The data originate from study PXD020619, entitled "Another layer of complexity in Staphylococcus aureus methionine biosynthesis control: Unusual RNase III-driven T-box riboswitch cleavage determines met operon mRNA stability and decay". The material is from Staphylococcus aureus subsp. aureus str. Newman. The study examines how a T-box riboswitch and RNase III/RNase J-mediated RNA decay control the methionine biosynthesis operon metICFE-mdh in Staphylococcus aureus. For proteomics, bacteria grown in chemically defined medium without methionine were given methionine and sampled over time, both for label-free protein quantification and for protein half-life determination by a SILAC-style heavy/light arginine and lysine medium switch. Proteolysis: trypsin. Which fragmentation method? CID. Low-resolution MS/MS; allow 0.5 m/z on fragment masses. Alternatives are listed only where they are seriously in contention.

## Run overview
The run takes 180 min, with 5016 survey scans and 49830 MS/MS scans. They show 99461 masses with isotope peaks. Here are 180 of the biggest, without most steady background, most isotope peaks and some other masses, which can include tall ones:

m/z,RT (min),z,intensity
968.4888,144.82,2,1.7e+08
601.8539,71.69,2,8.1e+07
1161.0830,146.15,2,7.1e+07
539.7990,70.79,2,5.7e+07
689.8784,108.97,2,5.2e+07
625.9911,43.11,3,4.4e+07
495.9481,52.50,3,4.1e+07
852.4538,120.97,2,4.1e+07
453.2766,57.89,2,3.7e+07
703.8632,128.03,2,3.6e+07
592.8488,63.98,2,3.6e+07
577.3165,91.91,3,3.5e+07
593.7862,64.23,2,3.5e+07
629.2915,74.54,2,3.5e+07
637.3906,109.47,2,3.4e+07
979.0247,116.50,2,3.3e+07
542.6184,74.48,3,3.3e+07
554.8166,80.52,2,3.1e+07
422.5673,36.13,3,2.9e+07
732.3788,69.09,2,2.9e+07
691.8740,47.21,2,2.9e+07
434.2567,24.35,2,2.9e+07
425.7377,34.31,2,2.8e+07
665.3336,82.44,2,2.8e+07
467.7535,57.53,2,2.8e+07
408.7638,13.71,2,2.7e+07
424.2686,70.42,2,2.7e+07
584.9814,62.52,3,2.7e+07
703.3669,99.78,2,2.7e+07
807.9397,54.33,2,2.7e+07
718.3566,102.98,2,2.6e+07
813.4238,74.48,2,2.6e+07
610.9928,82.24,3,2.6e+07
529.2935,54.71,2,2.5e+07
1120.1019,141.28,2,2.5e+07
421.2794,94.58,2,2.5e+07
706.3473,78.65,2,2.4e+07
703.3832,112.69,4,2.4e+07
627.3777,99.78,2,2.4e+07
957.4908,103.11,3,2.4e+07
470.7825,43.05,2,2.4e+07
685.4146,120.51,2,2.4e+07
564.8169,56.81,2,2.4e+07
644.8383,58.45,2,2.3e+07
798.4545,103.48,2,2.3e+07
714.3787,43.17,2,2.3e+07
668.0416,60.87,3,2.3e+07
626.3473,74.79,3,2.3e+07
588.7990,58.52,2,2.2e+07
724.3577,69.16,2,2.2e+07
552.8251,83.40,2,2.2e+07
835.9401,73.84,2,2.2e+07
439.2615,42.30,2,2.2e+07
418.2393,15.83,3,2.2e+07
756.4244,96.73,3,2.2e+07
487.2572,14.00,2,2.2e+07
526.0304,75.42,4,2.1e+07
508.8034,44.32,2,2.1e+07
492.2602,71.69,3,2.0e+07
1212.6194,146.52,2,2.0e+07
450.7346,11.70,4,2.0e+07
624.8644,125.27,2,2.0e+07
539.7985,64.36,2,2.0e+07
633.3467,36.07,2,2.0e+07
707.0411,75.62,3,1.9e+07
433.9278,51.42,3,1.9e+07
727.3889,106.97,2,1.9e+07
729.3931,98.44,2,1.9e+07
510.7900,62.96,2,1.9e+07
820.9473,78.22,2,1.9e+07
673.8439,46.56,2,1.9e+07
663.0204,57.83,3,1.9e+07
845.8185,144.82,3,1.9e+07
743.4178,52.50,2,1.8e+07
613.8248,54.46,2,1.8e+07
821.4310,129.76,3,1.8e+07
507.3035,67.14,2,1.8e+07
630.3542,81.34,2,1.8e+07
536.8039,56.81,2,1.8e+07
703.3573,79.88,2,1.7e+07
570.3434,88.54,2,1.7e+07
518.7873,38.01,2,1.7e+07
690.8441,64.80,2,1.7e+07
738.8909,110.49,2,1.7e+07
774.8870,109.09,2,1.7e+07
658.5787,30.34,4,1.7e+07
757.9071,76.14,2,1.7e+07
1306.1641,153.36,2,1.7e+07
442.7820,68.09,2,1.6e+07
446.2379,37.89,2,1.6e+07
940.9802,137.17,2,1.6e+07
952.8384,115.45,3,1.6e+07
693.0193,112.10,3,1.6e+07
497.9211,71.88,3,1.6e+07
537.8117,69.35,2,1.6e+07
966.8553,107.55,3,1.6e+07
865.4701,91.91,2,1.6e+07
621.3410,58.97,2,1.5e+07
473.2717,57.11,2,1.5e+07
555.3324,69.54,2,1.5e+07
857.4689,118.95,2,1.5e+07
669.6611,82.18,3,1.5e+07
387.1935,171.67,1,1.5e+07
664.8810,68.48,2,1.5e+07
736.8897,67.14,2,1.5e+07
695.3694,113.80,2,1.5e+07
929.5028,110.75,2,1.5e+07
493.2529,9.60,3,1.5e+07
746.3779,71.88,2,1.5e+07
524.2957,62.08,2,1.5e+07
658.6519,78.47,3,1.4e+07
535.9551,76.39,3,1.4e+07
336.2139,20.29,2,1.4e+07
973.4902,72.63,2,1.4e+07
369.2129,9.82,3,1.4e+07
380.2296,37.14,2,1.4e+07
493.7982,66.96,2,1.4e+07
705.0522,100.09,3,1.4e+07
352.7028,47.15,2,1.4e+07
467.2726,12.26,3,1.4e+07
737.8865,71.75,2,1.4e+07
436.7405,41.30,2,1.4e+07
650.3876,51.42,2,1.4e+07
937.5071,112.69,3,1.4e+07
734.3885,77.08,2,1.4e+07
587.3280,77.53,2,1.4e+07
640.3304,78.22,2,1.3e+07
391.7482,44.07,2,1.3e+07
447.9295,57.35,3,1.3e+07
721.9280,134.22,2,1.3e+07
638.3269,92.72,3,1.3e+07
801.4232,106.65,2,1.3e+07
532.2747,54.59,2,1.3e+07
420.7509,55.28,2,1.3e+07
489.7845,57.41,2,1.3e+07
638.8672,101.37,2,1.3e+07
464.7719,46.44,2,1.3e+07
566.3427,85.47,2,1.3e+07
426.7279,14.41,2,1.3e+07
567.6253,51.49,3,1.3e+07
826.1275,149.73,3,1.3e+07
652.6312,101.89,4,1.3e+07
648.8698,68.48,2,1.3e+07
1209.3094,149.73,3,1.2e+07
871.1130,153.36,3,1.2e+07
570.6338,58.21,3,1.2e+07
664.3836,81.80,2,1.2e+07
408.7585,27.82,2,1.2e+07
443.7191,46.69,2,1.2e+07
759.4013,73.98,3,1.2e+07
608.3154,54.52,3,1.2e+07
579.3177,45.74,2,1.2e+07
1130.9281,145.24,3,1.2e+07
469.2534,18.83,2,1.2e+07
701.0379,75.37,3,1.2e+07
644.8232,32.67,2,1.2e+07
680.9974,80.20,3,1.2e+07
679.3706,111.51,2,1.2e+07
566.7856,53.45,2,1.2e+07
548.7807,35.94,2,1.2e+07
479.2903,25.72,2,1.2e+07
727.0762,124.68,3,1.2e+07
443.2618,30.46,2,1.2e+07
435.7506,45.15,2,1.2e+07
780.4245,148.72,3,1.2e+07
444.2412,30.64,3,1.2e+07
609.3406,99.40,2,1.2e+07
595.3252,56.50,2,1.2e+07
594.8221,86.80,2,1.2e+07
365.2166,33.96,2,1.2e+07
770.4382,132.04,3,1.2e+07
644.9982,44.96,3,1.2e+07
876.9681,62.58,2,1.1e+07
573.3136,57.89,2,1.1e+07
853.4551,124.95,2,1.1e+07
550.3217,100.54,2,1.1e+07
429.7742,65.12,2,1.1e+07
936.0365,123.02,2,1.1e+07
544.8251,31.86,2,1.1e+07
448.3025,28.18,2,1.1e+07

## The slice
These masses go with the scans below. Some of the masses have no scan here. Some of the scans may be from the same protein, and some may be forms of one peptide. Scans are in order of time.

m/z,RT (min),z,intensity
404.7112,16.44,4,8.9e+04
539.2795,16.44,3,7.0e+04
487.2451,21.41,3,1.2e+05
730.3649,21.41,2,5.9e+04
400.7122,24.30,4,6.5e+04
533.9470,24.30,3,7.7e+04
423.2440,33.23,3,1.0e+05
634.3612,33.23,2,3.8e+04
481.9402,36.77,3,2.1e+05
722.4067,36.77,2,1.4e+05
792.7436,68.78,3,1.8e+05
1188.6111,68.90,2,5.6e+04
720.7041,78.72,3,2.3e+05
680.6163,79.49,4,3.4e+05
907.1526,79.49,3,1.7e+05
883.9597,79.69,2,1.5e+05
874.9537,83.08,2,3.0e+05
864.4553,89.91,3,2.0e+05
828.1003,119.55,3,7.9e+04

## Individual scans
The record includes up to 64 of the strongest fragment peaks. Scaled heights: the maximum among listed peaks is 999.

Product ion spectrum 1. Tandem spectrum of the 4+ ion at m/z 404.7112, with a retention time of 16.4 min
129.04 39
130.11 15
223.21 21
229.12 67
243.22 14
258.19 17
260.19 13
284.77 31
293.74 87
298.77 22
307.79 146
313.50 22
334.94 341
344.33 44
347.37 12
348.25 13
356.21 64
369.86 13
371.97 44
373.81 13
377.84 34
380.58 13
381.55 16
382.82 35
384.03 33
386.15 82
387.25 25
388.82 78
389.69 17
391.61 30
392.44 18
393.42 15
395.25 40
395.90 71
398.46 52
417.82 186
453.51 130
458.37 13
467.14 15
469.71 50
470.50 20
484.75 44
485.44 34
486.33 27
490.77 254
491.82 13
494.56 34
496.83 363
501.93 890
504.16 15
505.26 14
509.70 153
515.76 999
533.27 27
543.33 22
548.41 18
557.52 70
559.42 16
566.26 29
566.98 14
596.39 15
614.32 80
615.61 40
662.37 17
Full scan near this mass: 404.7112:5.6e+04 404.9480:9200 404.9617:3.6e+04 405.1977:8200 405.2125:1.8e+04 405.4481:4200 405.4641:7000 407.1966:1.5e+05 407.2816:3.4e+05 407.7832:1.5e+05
Peak assignments:
y6^2 417.82
y7^2 453.51
y8^2 501.93
y8^3 334.94
y9^2 566.26
y12^3 496.83
y13^3 515.76
b2 129.04
b4 386.15
b5 485.44
b6 614.32
b6^2 307.79
b7^2 356.21
y12-H2O^3 490.77
y13-H2O^3 509.70
b4 iso1 387.25
Candidates, best first:
1) AGEKVEPAM[+15.9949]IENRR - 0.99
Source protein: Elongation factor P (efp, A6QH73)

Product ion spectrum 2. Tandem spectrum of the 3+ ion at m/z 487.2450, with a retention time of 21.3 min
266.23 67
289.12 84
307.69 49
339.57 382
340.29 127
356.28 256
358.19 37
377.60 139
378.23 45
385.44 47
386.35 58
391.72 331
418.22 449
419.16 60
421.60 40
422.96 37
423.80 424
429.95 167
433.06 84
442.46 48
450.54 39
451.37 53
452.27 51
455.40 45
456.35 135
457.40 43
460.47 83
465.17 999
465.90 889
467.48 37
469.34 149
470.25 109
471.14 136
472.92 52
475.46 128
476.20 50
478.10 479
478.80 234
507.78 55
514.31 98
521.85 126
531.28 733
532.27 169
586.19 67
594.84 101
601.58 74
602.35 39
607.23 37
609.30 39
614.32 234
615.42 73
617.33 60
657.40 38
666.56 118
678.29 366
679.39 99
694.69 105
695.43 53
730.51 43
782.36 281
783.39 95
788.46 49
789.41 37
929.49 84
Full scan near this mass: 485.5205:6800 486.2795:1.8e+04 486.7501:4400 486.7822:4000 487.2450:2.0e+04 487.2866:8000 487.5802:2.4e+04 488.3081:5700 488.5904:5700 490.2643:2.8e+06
Compared with scan 1, this peptide measures about 156.10 Da lighter. Shared peaks include scan 1's b6, b6^2 and b7^2. Shifted by that mass, divided by the ion's charge: that scan's y6^2 to 339.57 (y5^2 here), y8^2 to 423.80 (y7^2 here).
Peak assignments:
y2 289.12
y3 418.22
y4 531.28
y4^2 266.23
y5 678.29
y5^2 339.57
y7^2 423.80
y11^2 666.56
b6 614.32
b6^2 307.69
b7^2 356.28
b8 782.36
b8^2 391.72
b9 929.49
b9^2 465.17
b10^2 521.85
y4-NH3 514.31
b9-H2O^2 456.35
a4 358.19
y3 iso1 419.16
y4 iso1 532.27
b6 iso1 615.42
y5 iso1 679.39
b8 iso1 783.39
Candidates, best first:
1) AGEKVEPAM[+15.9949]IENR - 0.99
Source protein: Elongation factor P (efp, A6QH73)

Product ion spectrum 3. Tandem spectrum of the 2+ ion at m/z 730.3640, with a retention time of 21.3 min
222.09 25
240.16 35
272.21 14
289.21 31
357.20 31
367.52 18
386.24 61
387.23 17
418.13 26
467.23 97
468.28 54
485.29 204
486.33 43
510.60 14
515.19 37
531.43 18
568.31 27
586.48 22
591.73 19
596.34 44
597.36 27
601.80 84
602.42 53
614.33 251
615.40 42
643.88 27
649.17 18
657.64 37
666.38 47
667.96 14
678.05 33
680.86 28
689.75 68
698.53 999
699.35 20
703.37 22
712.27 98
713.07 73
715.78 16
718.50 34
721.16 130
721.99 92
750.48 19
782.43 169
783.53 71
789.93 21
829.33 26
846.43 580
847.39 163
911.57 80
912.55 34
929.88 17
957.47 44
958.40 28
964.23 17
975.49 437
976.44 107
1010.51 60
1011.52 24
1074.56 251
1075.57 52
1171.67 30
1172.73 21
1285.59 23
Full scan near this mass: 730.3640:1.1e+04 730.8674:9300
The same neutral mass as scan 2, in a different charge state and at about the same time. The peaks in common include scan 2's b6, b8, y2, y3 and y11^2.
Peak assignments:
y2 289.21
y3 418.13
y7 846.43
y8 975.49
y9 1074.56
y10^2 601.80
y11^2 666.38
b4 386.24
b5 485.29
b6 614.33
b8 782.43
b11 1171.67
b12 1285.59
y7-NH3 829.33
y8-H2O 957.47
b3-H2O 240.16
b5-H2O 467.23
b6-H2O 596.34
b9-H2O 911.57
precursor-H2O^2 721.16
b4 iso1 387.23
b5 iso1 486.33
b6 iso1 615.40
b8 iso1 783.53
y7 iso1 847.39
y8 iso1 976.44
y9 iso1 1075.57
b11 iso1 1172.73
Candidates, best first:
1) AGEKVEPAM[+15.9949]IENR - 0.99
Source protein: Elongation factor P (efp, A6QH73)

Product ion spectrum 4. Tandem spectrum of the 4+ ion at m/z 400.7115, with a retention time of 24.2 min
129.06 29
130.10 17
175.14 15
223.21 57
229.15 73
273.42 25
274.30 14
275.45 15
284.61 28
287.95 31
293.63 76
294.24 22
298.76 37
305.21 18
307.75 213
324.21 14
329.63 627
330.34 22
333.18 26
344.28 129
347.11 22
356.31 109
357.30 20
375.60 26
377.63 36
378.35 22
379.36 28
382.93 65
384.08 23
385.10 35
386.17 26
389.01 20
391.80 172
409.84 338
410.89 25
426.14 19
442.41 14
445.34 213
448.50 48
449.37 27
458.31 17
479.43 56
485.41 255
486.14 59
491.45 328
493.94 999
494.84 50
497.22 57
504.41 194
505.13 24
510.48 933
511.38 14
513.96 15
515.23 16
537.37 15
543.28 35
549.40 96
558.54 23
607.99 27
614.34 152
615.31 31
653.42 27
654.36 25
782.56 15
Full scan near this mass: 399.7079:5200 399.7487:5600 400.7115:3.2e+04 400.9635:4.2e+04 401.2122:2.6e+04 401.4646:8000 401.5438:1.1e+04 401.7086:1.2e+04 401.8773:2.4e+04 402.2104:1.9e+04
Compared with scan 1, this peptide measures about 16.00 Da lighter. Recurring here: scan 1's b2, b5, b6, b6^2 and b7^2. Moved by the same mass, divided by the ion's charge: scan 1's y6^2 to 409.84, y8^2 to 493.94, y8^3 to 329.63, y9^2 to 558.54, y12^3 to 491.45.
Peak assignments:
y3 445.34
y5^2 344.28
y6^2 409.84
y8^2 493.94
y8^3 329.63
y9^2 558.54
y10^2 607.99
y12^3 491.45
y13^3 510.48
b2 129.06
b5 485.41
b6 614.34
b6^2 307.75
b7^2 356.31
b8^2 391.80
y9-H2O^2 549.40
b6 iso1 615.31
Candidates, best first:
1) AGEKVEPAMIENRR - 0.99
Source protein: Elongation factor P (efp, A6QH73)

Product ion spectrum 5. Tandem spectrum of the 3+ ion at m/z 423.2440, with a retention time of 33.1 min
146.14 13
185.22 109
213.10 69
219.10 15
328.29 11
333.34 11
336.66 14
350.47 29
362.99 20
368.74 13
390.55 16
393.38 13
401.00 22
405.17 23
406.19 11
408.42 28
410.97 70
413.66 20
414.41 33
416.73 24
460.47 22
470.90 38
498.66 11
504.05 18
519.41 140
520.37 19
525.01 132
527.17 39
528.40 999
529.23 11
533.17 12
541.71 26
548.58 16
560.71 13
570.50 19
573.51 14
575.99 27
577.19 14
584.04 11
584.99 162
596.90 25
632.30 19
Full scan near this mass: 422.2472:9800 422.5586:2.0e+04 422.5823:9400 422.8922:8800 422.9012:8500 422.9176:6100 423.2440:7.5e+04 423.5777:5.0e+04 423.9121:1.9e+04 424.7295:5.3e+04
Peak assignments:
y8^2 470.90
y10^2 584.99
b2 213.10
y9-H2O^2 519.41
y10-H2O^2 575.99
a2 185.22
y5 or y9^2 528.40
Candidates, best first:
1) VIDFQHVKPGK - 0.85
Source protein: Elongation factor P (efp, A6QH73)

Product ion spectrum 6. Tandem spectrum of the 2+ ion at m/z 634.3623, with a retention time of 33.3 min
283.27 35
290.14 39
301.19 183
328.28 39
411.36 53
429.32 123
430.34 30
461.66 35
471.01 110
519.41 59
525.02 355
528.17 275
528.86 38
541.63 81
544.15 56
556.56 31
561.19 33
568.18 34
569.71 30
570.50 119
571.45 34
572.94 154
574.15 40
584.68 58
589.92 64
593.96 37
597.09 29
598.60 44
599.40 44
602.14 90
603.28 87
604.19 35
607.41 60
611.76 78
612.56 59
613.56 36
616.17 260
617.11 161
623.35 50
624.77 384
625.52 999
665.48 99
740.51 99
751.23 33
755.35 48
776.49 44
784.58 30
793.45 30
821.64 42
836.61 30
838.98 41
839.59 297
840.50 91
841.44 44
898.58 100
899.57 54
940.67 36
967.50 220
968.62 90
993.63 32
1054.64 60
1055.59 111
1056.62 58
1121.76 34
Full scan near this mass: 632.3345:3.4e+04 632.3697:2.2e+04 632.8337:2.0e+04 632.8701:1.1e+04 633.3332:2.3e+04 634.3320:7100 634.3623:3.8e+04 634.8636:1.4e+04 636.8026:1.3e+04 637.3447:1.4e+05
Peak assignments:
y3 301.19
y4 429.32
y6 665.48
y7 793.45
y8 940.67
y8^2 471.01
y9 1055.59
b3 328.28
b6 740.51
b7 839.59
b8 967.50
b10 1121.76
y3-H2O 283.27
y7-NH3 776.49
y5 or y9^2 528.17
precursor-H2O^2 625.52
y4 iso1 430.34
b7 iso1 840.50
b8 iso1 968.62
y9 iso1 1056.62
Candidates, best first:
1) VIDFQHVKPGK - 0.99
Source protein: Elongation factor P (efp, A6QH73)

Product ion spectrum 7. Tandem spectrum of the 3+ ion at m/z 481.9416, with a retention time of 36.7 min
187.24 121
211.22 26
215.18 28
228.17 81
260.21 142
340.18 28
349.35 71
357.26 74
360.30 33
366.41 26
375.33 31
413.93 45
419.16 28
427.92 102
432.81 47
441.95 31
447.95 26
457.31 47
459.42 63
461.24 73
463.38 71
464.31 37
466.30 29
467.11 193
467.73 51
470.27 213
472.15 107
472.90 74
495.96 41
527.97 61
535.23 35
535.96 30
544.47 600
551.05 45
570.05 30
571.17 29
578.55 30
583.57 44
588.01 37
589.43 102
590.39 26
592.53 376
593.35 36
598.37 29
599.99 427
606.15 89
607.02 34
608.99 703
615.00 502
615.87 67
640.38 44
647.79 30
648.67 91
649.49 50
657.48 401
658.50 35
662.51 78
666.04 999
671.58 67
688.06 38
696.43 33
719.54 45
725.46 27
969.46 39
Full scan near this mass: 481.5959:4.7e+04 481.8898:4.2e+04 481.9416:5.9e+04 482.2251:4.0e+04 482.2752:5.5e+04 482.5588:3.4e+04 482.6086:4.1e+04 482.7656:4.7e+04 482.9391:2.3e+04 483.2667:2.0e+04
Peak assignments:
y5 606.15
y6 719.54
y6^2 360.30
y8^2 467.11
y9^2 495.96
y10^2 544.47
y11^2 608.99
y12^2 666.04
b2 228.17
b3 357.26
b7 725.46
y5-NH3 589.43
y11-H2O^2 599.99
b3-NH3 340.18
y5-NH3 iso1 590.39
y5 iso1 607.02
Candidates, best first:
1) INEPGTIIETTKK - 0.99
Source protein: Methionyl-tRNA formyltransferase (fmt, A6QGB6)

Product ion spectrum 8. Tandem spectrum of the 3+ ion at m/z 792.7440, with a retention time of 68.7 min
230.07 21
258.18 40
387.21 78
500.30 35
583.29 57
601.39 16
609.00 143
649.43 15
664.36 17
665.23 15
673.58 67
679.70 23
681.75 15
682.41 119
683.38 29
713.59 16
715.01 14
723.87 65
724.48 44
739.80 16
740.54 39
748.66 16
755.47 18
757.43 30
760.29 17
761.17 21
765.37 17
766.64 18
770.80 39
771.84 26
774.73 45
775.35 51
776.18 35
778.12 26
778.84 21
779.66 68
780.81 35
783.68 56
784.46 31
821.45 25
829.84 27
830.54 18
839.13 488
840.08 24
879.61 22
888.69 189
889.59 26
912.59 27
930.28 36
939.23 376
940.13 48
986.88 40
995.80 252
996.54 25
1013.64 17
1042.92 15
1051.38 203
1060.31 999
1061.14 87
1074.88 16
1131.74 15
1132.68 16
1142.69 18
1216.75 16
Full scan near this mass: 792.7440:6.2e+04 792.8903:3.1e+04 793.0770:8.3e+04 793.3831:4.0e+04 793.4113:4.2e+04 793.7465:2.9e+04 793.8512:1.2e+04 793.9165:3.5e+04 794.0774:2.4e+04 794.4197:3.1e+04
Peak assignments:
y9 821.45
y13^2 609.00
y14^2 673.58
y15^2 723.87
y17^2 839.13
y18^2 888.69
y19^2 939.23
y20^2 995.80
y21^2 1060.31
b2 258.18
b3 387.21
b4 500.30
b5-H2O 583.29
b6-H2O 682.41
b8-H2O 912.59
y21-H2O^2 or y21-NH3^2 1051.38
b6-H2O iso1 683.38
Candidates, best first:
1) [+57.0215]-TVELTVTETEPGIKGDTATGATK - 0.35
Source protein: Elongation factor P (efp, A6QH73), if the peptide is right

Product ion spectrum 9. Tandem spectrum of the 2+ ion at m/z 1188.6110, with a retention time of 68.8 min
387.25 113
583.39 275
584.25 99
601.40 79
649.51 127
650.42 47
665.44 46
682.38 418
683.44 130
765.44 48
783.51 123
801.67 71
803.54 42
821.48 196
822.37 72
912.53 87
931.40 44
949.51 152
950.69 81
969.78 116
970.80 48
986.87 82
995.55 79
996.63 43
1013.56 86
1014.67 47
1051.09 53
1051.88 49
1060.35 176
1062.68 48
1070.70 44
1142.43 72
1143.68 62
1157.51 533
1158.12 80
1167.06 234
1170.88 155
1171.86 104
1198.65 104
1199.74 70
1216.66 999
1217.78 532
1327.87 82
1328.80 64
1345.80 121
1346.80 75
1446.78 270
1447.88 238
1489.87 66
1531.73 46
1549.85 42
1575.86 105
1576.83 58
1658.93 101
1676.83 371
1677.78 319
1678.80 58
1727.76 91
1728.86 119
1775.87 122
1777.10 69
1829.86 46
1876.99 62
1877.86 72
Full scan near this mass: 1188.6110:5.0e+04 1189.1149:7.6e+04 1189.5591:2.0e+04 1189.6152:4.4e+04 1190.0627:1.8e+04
Peak assignments:
y7 649.51
y9 821.48
y10 949.51
y11 1062.68
y13 1216.66
y14 1345.80
y15 1446.78
y16 1575.86
y17 1676.83
y18 1775.87
y19 1876.99
y20^2 995.55
y21^2 1060.35
b3 387.25
b5 601.40
b7 801.67
y9-H2O 803.54
y13-H2O 1198.65
y17-H2O 1658.93
y21-H2O^2 1051.09
b5-H2O 583.39
b6-H2O 682.38
b7-H2O 783.51
b8-H2O 912.53
b9-H2O 1013.56
b5-H2O iso1 584.25
y7 iso1 650.42
b6-H2O iso1 683.44
y9 iso1 822.37
y10 iso1 950.69
b9-H2O iso1 1014.67
y13 iso1 1217.78
y14 iso1 1346.80
y15 iso1 1447.88
y16 iso1 1576.83
y17 iso1 1677.78
y19 iso1 1877.86
Candidates, best first:
1) [+57.0215]-TVELTVTETEPGIKGDTATGATK - 0.55
Source protein: Elongation factor P (efp, A6QH73), if the peptide is right

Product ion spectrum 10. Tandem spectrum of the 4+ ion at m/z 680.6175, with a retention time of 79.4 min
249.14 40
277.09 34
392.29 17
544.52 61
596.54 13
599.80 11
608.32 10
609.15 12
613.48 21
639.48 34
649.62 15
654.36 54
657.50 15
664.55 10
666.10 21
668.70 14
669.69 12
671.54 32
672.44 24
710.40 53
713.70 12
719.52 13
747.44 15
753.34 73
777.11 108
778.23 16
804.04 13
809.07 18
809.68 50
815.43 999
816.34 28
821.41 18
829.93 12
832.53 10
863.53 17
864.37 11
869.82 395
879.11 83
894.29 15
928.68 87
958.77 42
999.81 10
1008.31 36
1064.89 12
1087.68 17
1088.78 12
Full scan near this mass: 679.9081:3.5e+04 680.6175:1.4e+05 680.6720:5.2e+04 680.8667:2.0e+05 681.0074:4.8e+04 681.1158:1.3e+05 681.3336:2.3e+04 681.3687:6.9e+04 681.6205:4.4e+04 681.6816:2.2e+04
Peak assignments:
y10^2 544.52
y12^2 666.10
y17^2 958.77
y18^2 1008.31
y19^3 710.40
y20^3 753.34
y21^3 777.11
y22^3 815.43
y23^3 869.82
b2 277.09
a2 249.14
Candidates, best first:
1) IYDAELVETNKINEPGTIIETTKK - 0.99
Source protein: Methionyl-tRNA formyltransferase (fmt, A6QGB6)

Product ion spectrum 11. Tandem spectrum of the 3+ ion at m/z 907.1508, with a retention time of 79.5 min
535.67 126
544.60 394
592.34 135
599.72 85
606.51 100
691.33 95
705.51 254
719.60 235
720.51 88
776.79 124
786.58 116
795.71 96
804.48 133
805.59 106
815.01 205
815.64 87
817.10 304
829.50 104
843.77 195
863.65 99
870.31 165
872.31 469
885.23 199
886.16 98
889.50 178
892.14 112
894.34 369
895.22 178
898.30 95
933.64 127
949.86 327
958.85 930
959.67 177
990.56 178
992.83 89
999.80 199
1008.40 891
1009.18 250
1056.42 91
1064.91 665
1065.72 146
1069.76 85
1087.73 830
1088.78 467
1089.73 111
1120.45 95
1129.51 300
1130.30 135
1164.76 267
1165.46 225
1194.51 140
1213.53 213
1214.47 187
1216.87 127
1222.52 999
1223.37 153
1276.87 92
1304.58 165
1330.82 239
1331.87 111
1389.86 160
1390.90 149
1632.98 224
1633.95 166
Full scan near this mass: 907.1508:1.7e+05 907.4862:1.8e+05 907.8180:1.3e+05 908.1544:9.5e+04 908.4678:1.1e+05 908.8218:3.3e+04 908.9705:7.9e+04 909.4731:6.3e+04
The same neutral mass as scan 10, in a different charge state and at about the same time. Shared peaks include scan 10's y10^2, y17^2 and y18^2.
Peak assignments:
y5 606.51
y6 719.60
y10 1087.73
y10^2 544.60
y11 1216.87
y12 1330.82
y15^2 843.77
y17^2 958.85
y18^2 1008.40
y19^2 1064.91
y20^2 1129.51
y21^2 1164.76
y22^2 1222.52
b5 592.34
b6 705.51
b7 804.48
b11 1276.87
b12 1389.86
b14 1632.98
b14^2 817.10
y7-NH3 815.64
y10-H2O 1069.76
y17-H2O^2 949.86
y20-H2O^2 1120.45
y14^2 or b7-H2O 786.58
b16-H2O^2 or y16-H2O^2 885.23
y16^2 or b16^2 894.34
b8 or y8 933.64
y6 iso1 720.51
y10 iso1 1088.78
y12 iso1 1331.87
b12 iso1 1390.90
b14 iso1 1633.95
Candidates, best first:
1) IYDAELVETNKINEPGTIIETTKK - 0.99
Source protein: Methionyl-tRNA formyltransferase (fmt, A6QGB6)

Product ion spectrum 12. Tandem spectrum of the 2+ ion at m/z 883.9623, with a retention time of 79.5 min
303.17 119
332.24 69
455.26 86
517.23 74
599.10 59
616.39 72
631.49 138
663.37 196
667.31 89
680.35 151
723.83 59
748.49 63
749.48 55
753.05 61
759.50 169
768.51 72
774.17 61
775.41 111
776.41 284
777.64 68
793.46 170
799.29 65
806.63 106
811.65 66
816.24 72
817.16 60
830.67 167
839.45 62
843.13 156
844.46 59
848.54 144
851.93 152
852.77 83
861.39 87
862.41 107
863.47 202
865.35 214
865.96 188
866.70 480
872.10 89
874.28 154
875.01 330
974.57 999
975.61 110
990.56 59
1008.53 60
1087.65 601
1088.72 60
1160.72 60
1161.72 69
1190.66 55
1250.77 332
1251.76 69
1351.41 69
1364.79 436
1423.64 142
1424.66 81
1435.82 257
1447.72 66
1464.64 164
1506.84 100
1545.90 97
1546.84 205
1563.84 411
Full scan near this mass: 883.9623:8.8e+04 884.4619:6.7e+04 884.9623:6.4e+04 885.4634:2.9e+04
Peak assignments:
y3 303.17
y6 631.49
y7 759.50
y8 830.67
y10 974.57
y11 1087.65
y12 1250.77
y13 1364.79
y14 1435.82
y15 1506.84
b3 332.24
b5 517.23
b6 680.35
b7 793.46
b10 1008.53
b14 1464.64
b15 1563.84
b6-NH3 663.37
b7-H2O 775.41
b7-NH3 776.41
b8-H2O 862.41
b8-NH3 863.47
b10-H2O 990.56
b14-NH3 1447.72
b15-H2O 1545.90
b15-NH3 1546.84
precursor-H2O^2 875.01
y10 iso1 975.61
y11 iso1 1088.72
y12 iso1 1251.76
Candidates, best first:
1) M[+15.9949]LAANYLSGAQNTLVGK - 0.99
Source protein: Methionyl-tRNA formyltransferase (fmt, A6QGB6)

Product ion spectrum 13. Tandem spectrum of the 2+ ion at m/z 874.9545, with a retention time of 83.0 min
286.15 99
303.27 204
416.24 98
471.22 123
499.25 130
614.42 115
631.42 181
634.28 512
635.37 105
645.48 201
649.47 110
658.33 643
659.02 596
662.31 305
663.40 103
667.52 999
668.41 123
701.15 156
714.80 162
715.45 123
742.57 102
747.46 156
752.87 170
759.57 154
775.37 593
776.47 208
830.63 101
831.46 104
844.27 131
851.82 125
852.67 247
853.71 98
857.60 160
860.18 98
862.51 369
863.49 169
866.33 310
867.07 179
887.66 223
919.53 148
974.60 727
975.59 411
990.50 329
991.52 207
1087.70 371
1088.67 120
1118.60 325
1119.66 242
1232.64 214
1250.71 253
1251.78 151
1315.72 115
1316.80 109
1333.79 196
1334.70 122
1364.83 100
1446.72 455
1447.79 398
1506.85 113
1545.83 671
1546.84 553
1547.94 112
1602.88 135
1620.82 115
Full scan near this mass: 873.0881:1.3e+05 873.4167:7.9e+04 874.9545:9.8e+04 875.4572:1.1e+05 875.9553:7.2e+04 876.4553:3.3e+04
Peak assignments: none
Candidates, best first: no reliable match

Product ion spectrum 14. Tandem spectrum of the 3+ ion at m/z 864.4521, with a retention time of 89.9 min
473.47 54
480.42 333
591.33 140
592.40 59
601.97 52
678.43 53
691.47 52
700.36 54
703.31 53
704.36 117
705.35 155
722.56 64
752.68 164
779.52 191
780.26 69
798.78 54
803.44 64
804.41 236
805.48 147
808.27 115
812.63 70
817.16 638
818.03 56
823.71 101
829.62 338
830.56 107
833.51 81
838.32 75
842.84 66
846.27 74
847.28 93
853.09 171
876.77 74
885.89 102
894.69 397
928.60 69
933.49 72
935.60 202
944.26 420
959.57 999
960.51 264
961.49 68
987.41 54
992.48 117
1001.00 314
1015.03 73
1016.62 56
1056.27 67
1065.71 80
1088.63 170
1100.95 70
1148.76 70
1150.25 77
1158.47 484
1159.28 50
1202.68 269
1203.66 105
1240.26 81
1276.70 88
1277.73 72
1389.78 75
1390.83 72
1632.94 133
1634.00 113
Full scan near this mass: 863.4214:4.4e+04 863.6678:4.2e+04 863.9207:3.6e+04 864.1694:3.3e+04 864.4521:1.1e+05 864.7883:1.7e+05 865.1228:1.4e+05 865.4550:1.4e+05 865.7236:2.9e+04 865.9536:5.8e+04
Against scan 11, this peptide measures about 128.10 Da lighter. The peaks in common include scan 11's b6, b7, b11, b12, b14 and b14^2. Shifted by that mass, divided by the ion's charge: scan 11's y6 to 591.33 (y5 here), y10 to 959.57 (y9 here), y10^2 to 480.42 (y9^2 here), y11 to 1088.63 (y10 here), y12 to 1202.68 (y11 here).
Peak assignments:
y5 591.33
y6 704.36
y7 805.48
y9 959.57
y9^2 480.42
y10 1088.63
y11 1202.68
y11^2 601.97
y13^2 722.56
y14^2 779.52
y15^2 829.62
y16^2 894.69
y17^2 944.26
y21^2 1158.47
b6 705.35
b7 804.41
b8 933.49
b11 1276.70
b12 1389.78
b13^2 752.68
b14 1632.94
b14^2 817.16
y19-H2O^2 1056.27
b18^2 or y18^2 1001.00
y9 iso1 960.51
y11 iso1 1203.66
b11 iso1 1277.73
b12 iso1 1390.83
b14 iso1 1634.00
Candidates, best first:
1) IYDAELVETNKINEPGTIIETTK - 0.99
Source protein: Methionyl-tRNA formyltransferase (fmt, A6QGB6)

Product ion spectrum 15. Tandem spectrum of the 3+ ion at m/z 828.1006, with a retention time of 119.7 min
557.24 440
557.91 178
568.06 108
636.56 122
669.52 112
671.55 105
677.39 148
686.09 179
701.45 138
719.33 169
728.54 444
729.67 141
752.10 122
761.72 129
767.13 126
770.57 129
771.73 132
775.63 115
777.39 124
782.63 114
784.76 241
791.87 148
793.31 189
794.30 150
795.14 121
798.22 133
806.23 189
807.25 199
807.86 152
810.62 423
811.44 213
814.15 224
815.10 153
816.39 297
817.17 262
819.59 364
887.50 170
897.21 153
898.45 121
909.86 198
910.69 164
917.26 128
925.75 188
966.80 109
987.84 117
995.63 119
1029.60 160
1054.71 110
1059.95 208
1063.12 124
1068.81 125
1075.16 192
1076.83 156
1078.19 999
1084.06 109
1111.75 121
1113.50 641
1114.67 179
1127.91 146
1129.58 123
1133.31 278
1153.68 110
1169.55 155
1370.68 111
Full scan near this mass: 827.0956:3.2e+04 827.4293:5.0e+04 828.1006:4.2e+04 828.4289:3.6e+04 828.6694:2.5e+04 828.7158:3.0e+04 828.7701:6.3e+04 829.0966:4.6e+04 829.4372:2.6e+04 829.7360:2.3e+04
Peak assignments: none
Candidates, best first: no peptide assigned

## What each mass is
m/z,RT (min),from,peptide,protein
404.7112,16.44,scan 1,AGEKVEPAM[+15.9949]IENRR,efp
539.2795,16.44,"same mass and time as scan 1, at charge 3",AGEKVEPAM[+15.9949]IENRR,efp
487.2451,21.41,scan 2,AGEKVEPAM[+15.9949]IENR,efp
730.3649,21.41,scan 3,AGEKVEPAM[+15.9949]IENR,efp
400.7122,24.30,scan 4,AGEKVEPAMIENRR,efp
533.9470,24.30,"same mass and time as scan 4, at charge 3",AGEKVEPAMIENRR,efp
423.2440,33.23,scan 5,VIDFQHVKPGK,efp
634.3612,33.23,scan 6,VIDFQHVKPGK,efp
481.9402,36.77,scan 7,INEPGTIIETTKK,fmt
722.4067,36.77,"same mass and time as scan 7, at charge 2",INEPGTIIETTKK,fmt
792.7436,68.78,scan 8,[+57.0215]-TVELTVTETEPGIKGDTATGATK (only a guess),"efp, if the peptide is right"
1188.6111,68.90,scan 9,[+57.0215]-TVELTVTETEPGIKGDTATGATK (uncertain),"efp, if the peptide is right"
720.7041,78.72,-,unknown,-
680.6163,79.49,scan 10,IYDAELVETNKINEPGTIIETTKK,fmt
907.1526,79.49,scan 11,IYDAELVETNKINEPGTIIETTKK,fmt
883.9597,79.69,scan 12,M[+15.9949]LAANYLSGAQNTLVGK,fmt
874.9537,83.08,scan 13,unknown,-
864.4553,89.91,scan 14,IYDAELVETNKINEPGTIIETTK,fmt
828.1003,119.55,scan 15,unknown,-

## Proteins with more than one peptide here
- Scans 1, 2, 3, 4, 5 and 6: 3 peptides of Elongation factor P (efp, A6QH73). These scans cover residues 22-32 and 56-69 of its 185 residues. Scans 8 and 9 may belong here too.
- Scans 7, 10, 11, 12 and 14: 4 peptides of Methionyl-tRNA formyltransferase (fmt, A6QGB6). These scans cover residues 244-267 and 292-308 of its 311 residues.